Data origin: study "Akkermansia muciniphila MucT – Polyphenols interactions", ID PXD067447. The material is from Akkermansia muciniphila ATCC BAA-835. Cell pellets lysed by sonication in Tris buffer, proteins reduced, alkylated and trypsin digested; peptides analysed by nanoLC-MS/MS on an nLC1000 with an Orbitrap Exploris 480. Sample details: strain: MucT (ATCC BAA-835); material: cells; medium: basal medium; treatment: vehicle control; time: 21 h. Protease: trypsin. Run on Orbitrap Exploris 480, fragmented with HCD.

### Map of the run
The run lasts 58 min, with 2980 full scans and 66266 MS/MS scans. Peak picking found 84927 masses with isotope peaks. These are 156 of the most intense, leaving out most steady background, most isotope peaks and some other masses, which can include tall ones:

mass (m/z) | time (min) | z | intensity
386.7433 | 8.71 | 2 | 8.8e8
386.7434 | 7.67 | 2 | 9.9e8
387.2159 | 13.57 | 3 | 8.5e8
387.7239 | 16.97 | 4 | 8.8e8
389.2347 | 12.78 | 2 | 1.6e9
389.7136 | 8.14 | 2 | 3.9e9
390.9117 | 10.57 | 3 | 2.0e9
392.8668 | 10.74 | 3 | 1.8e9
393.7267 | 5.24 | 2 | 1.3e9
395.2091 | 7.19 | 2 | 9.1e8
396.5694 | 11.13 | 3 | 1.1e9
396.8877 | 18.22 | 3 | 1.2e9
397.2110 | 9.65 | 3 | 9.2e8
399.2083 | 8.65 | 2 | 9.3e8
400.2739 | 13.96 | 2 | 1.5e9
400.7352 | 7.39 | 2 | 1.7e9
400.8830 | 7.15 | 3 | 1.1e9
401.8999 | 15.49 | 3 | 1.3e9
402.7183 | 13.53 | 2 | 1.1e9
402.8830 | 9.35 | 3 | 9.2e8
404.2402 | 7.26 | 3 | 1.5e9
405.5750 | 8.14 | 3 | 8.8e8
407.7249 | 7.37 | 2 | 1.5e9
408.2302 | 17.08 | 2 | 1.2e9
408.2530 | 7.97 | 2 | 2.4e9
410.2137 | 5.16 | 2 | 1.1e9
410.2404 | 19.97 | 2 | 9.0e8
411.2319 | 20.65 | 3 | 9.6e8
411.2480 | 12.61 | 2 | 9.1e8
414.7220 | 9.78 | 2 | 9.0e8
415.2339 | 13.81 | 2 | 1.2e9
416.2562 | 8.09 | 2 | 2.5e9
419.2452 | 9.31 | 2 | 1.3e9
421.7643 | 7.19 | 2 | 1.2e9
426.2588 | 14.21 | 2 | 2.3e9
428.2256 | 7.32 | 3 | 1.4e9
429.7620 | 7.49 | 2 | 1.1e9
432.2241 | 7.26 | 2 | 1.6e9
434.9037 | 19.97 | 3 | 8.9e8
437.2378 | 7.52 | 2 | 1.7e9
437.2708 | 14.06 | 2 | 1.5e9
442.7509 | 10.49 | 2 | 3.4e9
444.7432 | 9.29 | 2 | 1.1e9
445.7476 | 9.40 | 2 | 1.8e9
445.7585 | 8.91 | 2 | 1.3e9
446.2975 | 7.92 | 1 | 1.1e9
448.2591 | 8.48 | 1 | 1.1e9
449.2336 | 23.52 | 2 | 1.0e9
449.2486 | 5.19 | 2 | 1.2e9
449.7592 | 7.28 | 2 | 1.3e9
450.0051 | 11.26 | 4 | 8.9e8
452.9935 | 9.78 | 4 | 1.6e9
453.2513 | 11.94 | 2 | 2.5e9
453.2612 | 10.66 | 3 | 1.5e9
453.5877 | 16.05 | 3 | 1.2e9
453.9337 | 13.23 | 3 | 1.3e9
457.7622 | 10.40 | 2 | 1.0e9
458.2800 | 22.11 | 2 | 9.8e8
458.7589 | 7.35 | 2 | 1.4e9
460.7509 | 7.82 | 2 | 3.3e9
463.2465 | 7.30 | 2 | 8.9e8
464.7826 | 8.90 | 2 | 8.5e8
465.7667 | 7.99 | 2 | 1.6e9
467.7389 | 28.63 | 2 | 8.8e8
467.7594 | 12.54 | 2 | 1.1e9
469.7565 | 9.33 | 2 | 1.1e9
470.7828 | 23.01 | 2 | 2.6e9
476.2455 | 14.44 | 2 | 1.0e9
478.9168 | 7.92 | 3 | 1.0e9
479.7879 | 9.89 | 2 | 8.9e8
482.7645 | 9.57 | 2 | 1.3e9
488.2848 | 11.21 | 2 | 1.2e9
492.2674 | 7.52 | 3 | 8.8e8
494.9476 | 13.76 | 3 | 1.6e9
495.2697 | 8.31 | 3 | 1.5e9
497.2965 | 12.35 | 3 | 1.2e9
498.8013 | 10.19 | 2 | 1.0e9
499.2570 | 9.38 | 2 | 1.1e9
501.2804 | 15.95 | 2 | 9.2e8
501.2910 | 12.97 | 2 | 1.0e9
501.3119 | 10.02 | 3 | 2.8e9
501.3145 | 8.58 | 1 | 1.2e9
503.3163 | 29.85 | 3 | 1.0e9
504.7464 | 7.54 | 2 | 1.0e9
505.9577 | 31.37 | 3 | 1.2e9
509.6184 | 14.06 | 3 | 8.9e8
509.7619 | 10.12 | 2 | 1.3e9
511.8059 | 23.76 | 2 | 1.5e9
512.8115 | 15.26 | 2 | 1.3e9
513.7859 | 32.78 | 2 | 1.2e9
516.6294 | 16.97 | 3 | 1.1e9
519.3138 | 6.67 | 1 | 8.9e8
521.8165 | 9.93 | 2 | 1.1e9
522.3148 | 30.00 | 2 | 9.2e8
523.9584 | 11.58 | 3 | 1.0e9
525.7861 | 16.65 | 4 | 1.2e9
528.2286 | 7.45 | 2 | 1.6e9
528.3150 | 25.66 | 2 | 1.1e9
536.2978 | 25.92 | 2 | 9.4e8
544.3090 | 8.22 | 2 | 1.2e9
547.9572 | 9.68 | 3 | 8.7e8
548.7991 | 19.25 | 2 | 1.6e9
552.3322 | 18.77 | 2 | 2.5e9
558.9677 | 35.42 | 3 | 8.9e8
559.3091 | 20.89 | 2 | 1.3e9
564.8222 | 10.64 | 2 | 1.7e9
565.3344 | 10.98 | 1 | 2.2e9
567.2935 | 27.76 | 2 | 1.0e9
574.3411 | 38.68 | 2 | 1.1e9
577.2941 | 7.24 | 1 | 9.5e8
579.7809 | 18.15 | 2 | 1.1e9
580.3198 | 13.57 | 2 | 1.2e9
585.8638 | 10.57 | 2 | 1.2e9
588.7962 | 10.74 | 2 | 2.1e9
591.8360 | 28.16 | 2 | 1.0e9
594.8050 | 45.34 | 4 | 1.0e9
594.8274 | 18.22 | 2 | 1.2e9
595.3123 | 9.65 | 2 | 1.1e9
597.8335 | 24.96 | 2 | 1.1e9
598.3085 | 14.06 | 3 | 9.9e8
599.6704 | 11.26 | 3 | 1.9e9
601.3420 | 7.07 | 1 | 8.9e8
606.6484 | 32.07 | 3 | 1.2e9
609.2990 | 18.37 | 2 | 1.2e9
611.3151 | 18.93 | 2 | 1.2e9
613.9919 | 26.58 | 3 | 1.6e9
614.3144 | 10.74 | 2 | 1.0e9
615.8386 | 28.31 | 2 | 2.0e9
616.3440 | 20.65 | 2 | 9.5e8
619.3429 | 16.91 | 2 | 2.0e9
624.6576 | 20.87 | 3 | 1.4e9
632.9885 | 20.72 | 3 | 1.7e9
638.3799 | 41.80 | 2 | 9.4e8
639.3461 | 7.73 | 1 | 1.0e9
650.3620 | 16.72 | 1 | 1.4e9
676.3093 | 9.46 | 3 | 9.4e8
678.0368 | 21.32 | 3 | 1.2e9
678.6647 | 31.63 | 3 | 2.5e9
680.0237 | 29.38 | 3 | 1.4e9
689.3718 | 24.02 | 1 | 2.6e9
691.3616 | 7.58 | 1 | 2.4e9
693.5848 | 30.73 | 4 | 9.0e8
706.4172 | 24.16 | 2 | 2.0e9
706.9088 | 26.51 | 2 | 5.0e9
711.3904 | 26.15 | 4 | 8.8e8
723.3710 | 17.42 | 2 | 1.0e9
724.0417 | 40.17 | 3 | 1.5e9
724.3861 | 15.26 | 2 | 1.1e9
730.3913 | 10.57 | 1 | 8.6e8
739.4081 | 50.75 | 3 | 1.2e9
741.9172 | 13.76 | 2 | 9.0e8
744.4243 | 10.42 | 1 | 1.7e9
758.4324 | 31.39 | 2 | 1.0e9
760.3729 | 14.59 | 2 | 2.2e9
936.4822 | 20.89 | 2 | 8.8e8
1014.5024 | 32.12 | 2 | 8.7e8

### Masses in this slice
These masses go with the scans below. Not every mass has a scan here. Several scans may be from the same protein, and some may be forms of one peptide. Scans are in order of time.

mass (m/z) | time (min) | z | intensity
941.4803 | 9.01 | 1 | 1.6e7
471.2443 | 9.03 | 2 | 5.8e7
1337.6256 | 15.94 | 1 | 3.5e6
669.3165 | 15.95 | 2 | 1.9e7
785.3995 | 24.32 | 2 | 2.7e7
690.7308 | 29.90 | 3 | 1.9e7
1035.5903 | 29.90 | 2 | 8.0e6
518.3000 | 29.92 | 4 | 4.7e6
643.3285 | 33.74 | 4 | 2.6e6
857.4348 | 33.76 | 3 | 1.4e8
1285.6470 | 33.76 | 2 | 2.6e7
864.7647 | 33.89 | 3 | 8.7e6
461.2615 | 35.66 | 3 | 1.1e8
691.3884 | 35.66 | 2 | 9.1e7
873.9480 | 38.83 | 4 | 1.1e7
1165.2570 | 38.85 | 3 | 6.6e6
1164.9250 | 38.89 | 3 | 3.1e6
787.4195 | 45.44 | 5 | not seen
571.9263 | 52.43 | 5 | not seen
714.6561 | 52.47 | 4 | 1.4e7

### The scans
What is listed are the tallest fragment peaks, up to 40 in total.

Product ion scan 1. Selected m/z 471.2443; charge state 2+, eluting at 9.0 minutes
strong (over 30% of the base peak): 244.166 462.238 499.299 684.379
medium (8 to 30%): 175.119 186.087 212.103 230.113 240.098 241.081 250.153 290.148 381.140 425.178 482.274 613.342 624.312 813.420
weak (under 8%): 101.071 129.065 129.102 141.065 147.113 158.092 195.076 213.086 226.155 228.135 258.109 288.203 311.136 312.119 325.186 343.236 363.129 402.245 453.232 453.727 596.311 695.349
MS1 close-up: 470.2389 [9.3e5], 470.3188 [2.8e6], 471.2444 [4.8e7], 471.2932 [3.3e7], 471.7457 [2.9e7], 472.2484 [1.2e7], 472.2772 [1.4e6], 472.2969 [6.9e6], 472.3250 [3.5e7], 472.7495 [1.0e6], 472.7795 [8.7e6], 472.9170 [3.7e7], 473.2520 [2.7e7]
Best match: QEANPNLR
Probability: 99%
Other possibilities: n/a
Peak assignments: {"499.299": "y4", "462.238": "prec-H2O++", "684.379": "y6", "613.342": "y5", "212.103": "internal-NP", "813.420": "y7", "240.098": "b2-H2O", "241.081": "b2-NH3", "250.153": "y4++", "175.119": "y1", "230.113": "a2", "186.087": "internal-AN", "482.274": "y4-NH3", "425.178": "b4-H2O", "101.071": "a1", "312.119": "b3-NH3", "402.245": "y3", "258.109": "b2", "228.135": "internal-NL", "311.136": "b3-H2O", "596.311": "y5-NH3", "288.203": "y2", "325.186": "internal-PNL", "158.092": "y1-NH3"}

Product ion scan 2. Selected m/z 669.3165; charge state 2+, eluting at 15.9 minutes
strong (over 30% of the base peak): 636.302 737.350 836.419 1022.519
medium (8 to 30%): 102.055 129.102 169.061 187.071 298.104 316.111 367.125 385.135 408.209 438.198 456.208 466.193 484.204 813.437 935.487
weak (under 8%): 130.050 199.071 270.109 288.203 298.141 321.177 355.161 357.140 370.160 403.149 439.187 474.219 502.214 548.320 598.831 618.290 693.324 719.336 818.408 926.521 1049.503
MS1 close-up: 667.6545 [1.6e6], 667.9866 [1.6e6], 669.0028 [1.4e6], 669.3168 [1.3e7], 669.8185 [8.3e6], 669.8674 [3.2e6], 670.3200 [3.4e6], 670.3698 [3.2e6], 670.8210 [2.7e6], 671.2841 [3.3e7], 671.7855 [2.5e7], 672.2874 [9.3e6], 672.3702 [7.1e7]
Best match: EGESVVTPMSSSK
Probability: 99%
Other possibilities: n/a
Peak assignments: {"836.419": "y8", "636.302": "y6", "737.350": "y7", "1022.519": "y10", "385.135": "b4-H2O", "935.487": "y9", "298.104": "b3-H2O", "484.204": "b5-H2O", "408.209": "y4", "102.055": "a1", "169.061": "b2-H2O", "187.071": "b2", "316.111": "b3", "129.102": "y1-H2O", "818.408": "y8-H2O", "474.219": "a5", "403.149": "b4", "321.177": "y3", "719.336": "y7-H2O", "618.290": "y6-H2O", "502.214": "b5"}

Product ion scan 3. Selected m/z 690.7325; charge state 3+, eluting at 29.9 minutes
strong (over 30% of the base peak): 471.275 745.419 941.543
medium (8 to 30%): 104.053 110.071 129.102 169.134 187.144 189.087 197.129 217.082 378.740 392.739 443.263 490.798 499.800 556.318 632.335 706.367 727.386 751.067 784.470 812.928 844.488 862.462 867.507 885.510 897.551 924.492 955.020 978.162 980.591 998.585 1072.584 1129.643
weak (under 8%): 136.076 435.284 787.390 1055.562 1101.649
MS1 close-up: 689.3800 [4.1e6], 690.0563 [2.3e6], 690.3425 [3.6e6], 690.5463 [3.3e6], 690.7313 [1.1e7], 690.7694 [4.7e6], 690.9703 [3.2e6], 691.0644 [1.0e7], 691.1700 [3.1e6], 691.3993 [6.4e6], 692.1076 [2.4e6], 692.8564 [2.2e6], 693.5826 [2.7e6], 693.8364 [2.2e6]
Best match: RKIDSALLTMPVIGNVQSK
Probability: 90%
Other possibilities: n/a
Peak assignments: {"941.543": "y9", "745.419": "y7", "471.275": "y9++", "632.335": "y6", "129.102": "y1-H2O", "1129.643": "b10", "490.798": "b9-H2O++", "784.470": "b7", "169.134": "internal-PV-CO", "197.129": "internal-PV", "844.488": "y8", "104.053": "immonium M", "897.551": "b8", "980.591": "b9-H2O", "499.800": "b9++", "1072.584": "y10", "392.739": "b7++", "443.263": "y4-H2O", "556.318": "b10-H2O++", "1101.649": "a10", "1055.562": "y10-NH3"}

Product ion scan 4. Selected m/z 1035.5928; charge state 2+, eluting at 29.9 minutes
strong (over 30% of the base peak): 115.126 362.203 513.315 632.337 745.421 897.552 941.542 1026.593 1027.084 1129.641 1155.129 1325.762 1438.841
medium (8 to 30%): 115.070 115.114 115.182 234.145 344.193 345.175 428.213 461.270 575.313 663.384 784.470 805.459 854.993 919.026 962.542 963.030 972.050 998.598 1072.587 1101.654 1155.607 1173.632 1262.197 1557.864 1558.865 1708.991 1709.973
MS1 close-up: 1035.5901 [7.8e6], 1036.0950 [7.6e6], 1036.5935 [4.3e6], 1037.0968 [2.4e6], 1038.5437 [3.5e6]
Same neutral mass as scan 3, in a different charge state and at about the same time. Recurring here: that scan's b7, b8, b10, y6, y7, y9 and y10.
Best match: RKIDSALLTMPVIGNVQSK
Probability: 99%
Other possibilities: n/a
Peak assignments: {"1129.641": "b10", "941.542": "y9", "1027.084": "prec-NH3++", "513.315": "b4", "632.337": "y6", "1026.593": "prec-H2O++", "745.421": "y7", "1438.841": "b13", "362.203": "y3", "897.552": "b8", "1325.762": "b12", "998.598": "b9", "1072.587": "y10", "461.270": "y4", "1558.865": "y15 iso1", "234.145": "y2", "784.470": "b7", "919.026": "b17++", "1173.632": "y11", "1557.864": "y15", "805.459": "b15++", "854.993": "b16++", "344.193": "y3-H2O", "663.384": "b12++", "345.175": "y3-NH3", "1708.991": "b16", "575.313": "y5", "962.542": "b18++"}

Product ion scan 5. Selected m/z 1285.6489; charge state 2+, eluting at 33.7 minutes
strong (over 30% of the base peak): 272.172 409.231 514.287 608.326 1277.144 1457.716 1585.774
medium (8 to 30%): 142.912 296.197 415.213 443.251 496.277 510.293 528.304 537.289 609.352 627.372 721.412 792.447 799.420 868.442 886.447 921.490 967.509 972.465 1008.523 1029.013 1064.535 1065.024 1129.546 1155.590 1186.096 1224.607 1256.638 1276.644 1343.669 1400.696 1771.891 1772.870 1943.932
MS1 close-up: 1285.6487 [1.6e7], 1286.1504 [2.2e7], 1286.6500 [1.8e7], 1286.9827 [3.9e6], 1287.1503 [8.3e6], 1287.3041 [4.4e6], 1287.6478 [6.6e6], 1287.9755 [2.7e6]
Best match: VTIEALGDSVQGGSTFSEALAQHPR
Probability: 99%
Other possibilities: n/a
Peak assignments: {"272.172": "y2", "1457.716": "y14", "409.231": "y3", "1277.144": "prec-NH3++", "608.326": "y5", "1585.774": "y15", "514.287": "b5", "1008.523": "y9", "496.277": "b5-H2O", "792.447": "y7", "537.289": "y4", "721.412": "y6", "886.447": "b9", "1400.696": "y13", "627.372": "b6", "1276.644": "prec-H2O++", "799.420": "b8", "443.251": "b4", "868.442": "b9-H2O", "1343.669": "y12", "1943.932": "y19", "1256.638": "y11", "1155.590": "y10", "972.465": "y19++", "967.509": "b10-H2O", "296.197": "b3-H2O", "1064.535": "y21++", "1029.013": "y20++", "921.490": "y8"}

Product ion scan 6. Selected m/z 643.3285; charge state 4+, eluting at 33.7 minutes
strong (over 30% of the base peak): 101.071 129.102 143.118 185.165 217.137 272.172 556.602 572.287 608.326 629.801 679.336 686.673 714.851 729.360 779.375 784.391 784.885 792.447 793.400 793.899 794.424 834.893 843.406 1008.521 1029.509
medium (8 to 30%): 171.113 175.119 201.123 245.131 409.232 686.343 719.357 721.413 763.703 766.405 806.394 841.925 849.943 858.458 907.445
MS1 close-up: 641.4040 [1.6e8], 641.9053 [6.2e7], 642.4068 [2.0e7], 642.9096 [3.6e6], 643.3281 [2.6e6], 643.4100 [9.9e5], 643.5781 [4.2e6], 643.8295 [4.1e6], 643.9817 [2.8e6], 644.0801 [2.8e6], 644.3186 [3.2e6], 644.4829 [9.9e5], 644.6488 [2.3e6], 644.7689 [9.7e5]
Same neutral mass as scan 5, in a different charge state and at about the same time. Shared peaks include scan 5's y2, y3, y5, y6, y7 and y9.
Best match: VTIEALGDSVQGGSTFSEALAQHPR
Probability: 90%
Other possibilities: n/a
Peak assignments: {"729.360": "y14++", "608.326": "y5", "272.172": "y2", "101.071": "immonium Q", "1008.521": "y9", "784.391": "y15-H2O++", "792.447": "y7", "721.413": "y6", "409.232": "y3", "686.343": "y20+++", "201.123": "b2", "175.119": "y1"}

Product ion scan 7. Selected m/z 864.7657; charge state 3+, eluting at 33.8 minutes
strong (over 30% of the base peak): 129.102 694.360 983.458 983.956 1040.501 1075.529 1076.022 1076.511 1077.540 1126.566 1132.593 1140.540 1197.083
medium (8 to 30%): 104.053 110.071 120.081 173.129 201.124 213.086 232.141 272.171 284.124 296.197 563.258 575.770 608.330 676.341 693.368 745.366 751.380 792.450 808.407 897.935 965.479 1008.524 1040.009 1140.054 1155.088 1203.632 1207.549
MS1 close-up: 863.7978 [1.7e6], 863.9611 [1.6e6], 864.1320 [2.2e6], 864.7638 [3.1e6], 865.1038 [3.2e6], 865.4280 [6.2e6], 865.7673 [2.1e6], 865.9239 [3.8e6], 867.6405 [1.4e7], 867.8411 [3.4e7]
Best match: VTIEALGDSVQGGSTFSEALAQHPR + a sodium ion in place of a proton (+21.982 Da) (site open)
Probability: 40%
Other possibilities: n/a
Peak assignments: {"983.956": "y19++ iso1", "1076.022": "y21++ iso1", "983.458": "y19++", "1075.529": "y21++", "1040.009": "y20++", "201.124": "b2", "110.071": "immonium H", "608.330": "y5", "296.197": "b3-H2O", "272.171": "y2", "120.081": "immonium F", "173.129": "a2", "792.450": "y7", "1140.054": "y22++"}

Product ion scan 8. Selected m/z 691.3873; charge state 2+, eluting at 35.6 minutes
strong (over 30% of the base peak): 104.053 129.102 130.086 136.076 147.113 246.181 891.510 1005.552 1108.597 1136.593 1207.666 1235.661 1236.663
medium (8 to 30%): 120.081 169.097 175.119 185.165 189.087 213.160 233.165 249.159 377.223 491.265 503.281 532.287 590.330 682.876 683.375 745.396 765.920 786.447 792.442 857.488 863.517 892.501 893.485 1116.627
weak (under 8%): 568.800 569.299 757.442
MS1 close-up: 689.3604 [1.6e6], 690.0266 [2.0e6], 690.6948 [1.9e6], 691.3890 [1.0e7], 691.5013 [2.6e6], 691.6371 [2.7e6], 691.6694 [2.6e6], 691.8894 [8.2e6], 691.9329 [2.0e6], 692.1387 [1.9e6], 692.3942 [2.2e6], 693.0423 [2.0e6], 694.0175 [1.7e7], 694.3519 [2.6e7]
Best match: IFDRLFVNMVK
Probability: 99%
Other possibilities: n/a
Peak assignments: {"1005.552": "b8", "1136.593": "b9", "129.102": "y1-H2O", "147.113": "y1", "104.053": "immonium M", "1108.597": "a9", "130.086": "y1-NH3", "891.510": "b7", "1236.663": "b10 iso1", "246.181": "y2", "1207.666": "a10", "1235.661": "b10", "503.281": "b8++", "120.081": "immonium F", "792.442": "b6", "683.375": "prec-NH3++ iso1", "590.330": "y5", "233.165": "a2", "491.265": "y4", "377.223": "y3", "682.876": "prec-NH3++", "863.517": "a7", "532.287": "b4", "569.299": "b9++ iso1", "568.800": "b9++"}

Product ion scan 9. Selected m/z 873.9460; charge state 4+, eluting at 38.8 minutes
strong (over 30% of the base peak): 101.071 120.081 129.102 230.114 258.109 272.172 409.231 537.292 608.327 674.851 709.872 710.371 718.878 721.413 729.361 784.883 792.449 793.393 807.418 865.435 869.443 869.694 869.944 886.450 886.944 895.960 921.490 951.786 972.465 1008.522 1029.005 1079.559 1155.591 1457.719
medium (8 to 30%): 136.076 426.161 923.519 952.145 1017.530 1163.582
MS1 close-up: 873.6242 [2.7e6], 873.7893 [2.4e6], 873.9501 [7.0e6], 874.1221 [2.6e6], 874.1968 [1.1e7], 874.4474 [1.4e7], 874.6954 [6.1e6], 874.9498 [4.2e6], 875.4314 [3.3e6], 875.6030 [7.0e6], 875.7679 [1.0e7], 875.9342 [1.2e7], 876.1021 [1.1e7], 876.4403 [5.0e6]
Against scan 6, this peptide measures about 922.47 Da heavier. Shared peaks include scan 6's y2, y3, y5, y6, y7, y9 and y14++.
Best match: QEANPNLRVTIEALGDSVQGGSTFSEALAQHPR
Probability: 99%
Other possibilities: n/a
Peak assignments: {"972.465": "y19++", "272.172": "y2", "608.327": "y5", "869.944": "prec-NH3++++ iso1", "869.694": "prec-NH3++++", "1008.522": "y9", "793.393": "y15++", "409.231": "y3", "729.361": "y14++", "792.449": "y7", "784.883": "y15-NH3++", "710.371": "b13-NH3++", "258.109": "b2", "721.413": "y6", "1155.591": "y10", "1457.719": "y14", "537.292": "y4", "921.490": "y8", "869.443": "prec-H2O++++", "674.851": "b12-NH3++", "709.872": "b13-H2O++", "101.071": "a1", "718.878": "b13++", "120.081": "immonium F", "230.114": "a2", "1029.005": "y20++", "895.960": "b17-H2O++", "1017.530": "y29+++", "426.161": "b4-NH3"}

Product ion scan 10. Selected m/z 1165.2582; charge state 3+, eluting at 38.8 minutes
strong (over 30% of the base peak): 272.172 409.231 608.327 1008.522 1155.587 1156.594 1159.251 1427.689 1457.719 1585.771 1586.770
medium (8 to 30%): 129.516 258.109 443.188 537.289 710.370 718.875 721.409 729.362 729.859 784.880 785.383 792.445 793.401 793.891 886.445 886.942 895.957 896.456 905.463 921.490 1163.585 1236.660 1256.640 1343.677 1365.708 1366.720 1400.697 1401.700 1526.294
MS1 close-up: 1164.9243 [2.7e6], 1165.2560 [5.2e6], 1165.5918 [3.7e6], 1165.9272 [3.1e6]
Best match: QEANPNLRVTIEALGDSVQGGSTFSEALAQHPR isolated at M+1
Probability: 90%
Other possibilities: n/a
Peak assignments: {"1159.251": "prec-NH3+++", "272.172": "y2", "1457.719": "y14", "409.231": "y3", "608.327": "y5", "1008.522": "y9", "1156.594": "y10 iso1", "1586.770": "y15 iso1", "1155.587": "y10", "1585.771": "y15", "792.445": "y7", "896.456": "b17-NH3++", "537.289": "y4", "718.875": "b13++", "721.409": "y6", "886.942": "y17++ iso1", "905.463": "b8-H2O", "1256.640": "y11", "1401.700": "y13 iso1", "443.188": "b4", "793.401": "y15++", "921.490": "y8", "785.383": "y15-NH3++ iso1", "1236.660": "b11", "1400.697": "y13", "895.957": "b17-H2O++", "258.109": "b2", "710.370": "b13-NH3++", "729.859": "y14++ iso1", "729.362": "y14++", "784.880": "y15-NH3++", "886.445": "y17++", "1343.677": "y12", "1366.720": "b12 iso1", "1365.708": "b12"}

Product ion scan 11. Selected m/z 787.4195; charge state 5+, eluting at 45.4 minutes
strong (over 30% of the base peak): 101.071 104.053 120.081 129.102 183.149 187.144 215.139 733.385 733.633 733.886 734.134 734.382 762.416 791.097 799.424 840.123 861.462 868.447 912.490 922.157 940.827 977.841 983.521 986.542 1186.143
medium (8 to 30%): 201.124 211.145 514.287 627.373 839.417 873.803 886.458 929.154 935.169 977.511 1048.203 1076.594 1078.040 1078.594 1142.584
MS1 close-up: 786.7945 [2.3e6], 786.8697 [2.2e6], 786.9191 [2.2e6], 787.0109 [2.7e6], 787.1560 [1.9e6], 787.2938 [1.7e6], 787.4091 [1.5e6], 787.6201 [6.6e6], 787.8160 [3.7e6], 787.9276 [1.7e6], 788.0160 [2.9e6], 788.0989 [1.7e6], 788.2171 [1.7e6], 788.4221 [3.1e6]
Relative to scan 5, this peptide measures about 1362.78 Da heavier. Shared peaks include scan 5's b5, b6, b8 and b9.
Best match: VTIEALGDSVQGGSTFSEALAQHPRIFDRLFVNMVK
Probability: 90%
Other possibilities: n/a
Peak assignments: {"940.827": "y25+++", "129.102": "y1-H2O", "791.097": "y20+++", "840.123": "y21+++", "983.521": "y26+++", "120.081": "immonium F", "868.447": "b9-H2O", "104.053": "immonium M", "1186.143": "y20++", "101.071": "immonium Q", "799.424": "b8", "201.124": "b2", "886.458": "b9", "627.373": "b6", "873.803": "y22+++", "514.287": "b5"}

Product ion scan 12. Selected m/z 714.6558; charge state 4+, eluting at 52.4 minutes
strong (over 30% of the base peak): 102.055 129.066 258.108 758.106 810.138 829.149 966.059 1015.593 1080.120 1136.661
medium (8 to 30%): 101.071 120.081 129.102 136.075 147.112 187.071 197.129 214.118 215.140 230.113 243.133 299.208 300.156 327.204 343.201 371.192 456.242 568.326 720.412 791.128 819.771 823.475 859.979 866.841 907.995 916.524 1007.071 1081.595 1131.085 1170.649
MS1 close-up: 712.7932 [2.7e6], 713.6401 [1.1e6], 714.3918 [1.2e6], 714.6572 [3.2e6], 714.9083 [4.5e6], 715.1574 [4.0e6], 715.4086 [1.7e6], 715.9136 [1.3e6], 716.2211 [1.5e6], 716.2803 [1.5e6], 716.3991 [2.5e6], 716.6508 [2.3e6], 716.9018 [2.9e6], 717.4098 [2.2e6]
Best match: AGELGGVLEVVLNRLAEYQEKAQKLK
Probability: 99%
Other possibilities: n/a
Peak assignments: {"829.149": "y22+++", "258.108": "b3", "758.106": "y19+++", "1080.120": "y18++", "966.059": "y16++", "129.066": "b2", "1015.593": "y17++", "102.055": "immonium E", "1136.661": "y19++", "810.138": "y21+++", "129.102": "y1-H2O", "916.524": "y15++", "866.841": "y23+++", "243.133": "internal-EL", "214.118": "internal-GGV", "187.071": "internal-GE", "720.412": "y18+++", "215.140": "internal-EL-CO", "568.326": "y9++", "1007.071": "y17-NH3++", "371.192": "b4", "136.075": "immonium Y", "327.204": "internal-VLN", "859.979": "y14++", "791.128": "y20+++", "101.071": "a2", "300.156": "internal-GEL", "147.112": "y1", "230.113": "a3", "1170.649": "b22++"}

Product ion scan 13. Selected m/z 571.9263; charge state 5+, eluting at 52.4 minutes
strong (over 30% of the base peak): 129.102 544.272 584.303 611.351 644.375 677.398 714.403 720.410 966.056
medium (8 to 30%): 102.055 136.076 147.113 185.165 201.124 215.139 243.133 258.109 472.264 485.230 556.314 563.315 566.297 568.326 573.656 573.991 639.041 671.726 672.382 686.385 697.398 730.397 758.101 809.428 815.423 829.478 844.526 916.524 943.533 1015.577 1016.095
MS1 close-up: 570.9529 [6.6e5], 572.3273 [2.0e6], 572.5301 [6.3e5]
Same neutral mass as scan 12, in a different charge state and at about the same time. Recurring here: that scan's b3, y1, y9++, y15++, y16++, y18+++ and y19+++.
Best match: AGELGGVLEVVLNRLAEYQEKAQKLK
Probability: 90%
Other possibilities: n/a
Peak assignments: {"677.398": "y17+++", "720.410": "y18+++", "644.375": "y16+++", "129.102": "y1-H2O", "611.351": "y15+++", "584.303": "b7", "966.056": "y16++", "758.101": "y19+++", "102.055": "immonium E", "243.133": "internal-EL", "485.230": "b6", "258.109": "b3", "573.991": "y14+++ iso1", "916.524": "y15++", "568.326": "y9++", "215.139": "internal-EL-CO", "566.297": "b7-H2O", "147.113": "y1", "136.076": "immonium Y", "573.656": "y14+++", "844.526": "y7"}

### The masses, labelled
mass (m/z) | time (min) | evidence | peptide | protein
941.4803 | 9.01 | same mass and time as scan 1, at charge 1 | QEANPNLR | Type II secretion system protein (B2ULL7)
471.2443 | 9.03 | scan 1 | QEANPNLR | Type II secretion system protein (B2ULL7)
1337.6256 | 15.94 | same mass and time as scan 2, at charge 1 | EGESVVTPMSSSK | Type II secretion system protein (B2ULL7)
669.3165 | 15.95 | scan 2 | EGESVVTPMSSSK | Type II secretion system protein (B2ULL7)
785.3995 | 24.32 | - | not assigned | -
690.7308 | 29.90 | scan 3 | RKIDSALLTMPVIGNVQSK | Type II secretion system protein (B2ULL7)
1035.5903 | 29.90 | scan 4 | RKIDSALLTMPVIGNVQSK | Type II secretion system protein (B2ULL7)
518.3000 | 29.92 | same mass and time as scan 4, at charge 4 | RKIDSALLTMPVIGNVQSK | Type II secretion system protein (B2ULL7)
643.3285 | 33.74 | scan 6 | VTIEALGDSVQGGSTFSEALAQHPR | Type II secretion system protein (B2ULL7)
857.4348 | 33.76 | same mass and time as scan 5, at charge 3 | VTIEALGDSVQGGSTFSEALAQHPR | Type II secretion system protein (B2ULL7)
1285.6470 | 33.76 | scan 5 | VTIEALGDSVQGGSTFSEALAQHPR | Type II secretion system protein (B2ULL7)
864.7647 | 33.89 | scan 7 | VTIEALGDSVQGGSTFSEALAQHPR and a sodium ion in place of a proton (+21.982 Da), position not fixed by the fragments (only a guess) | Type II secretion system protein (B2ULL7), if the peptide is right
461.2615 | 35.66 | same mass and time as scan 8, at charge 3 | IFDRLFVNMVK | Type II secretion system protein (B2ULL7)
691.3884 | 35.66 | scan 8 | IFDRLFVNMVK | Type II secretion system protein (B2ULL7)
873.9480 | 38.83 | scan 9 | QEANPNLRVTIEALGDSVQGGSTFSEALAQHPR | Type II secretion system protein (B2ULL7)
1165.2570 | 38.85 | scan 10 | QEANPNLRVTIEALGDSVQGGSTFSEALAQHPR isolated at M+1 | Type II secretion system protein (B2ULL7)
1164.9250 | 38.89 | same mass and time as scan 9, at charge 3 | QEANPNLRVTIEALGDSVQGGSTFSEALAQHPR | Type II secretion system protein (B2ULL7)
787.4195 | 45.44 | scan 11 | VTIEALGDSVQGGSTFSEALAQHPRIFDRLFVNMVK | Type II secretion system protein (B2ULL7)
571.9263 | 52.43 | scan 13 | AGELGGVLEVVLNRLAEYQEKAQKLK | Type II secretion system protein (B2ULL7)
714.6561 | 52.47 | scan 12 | AGELGGVLEVVLNRLAEYQEKAQKLK | Type II secretion system protein (B2ULL7)

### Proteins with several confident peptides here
- Scans 1, 2, 3, 4, 5, 6, 8, 9, 10, 11, 12 and 13: 8 peptides of Type II secretion system protein (Amuc_1584, B2ULL7). These scans cover residues 106-175, 267-285 and 334-346 of its 422 residues. Scan 7 may belong here too.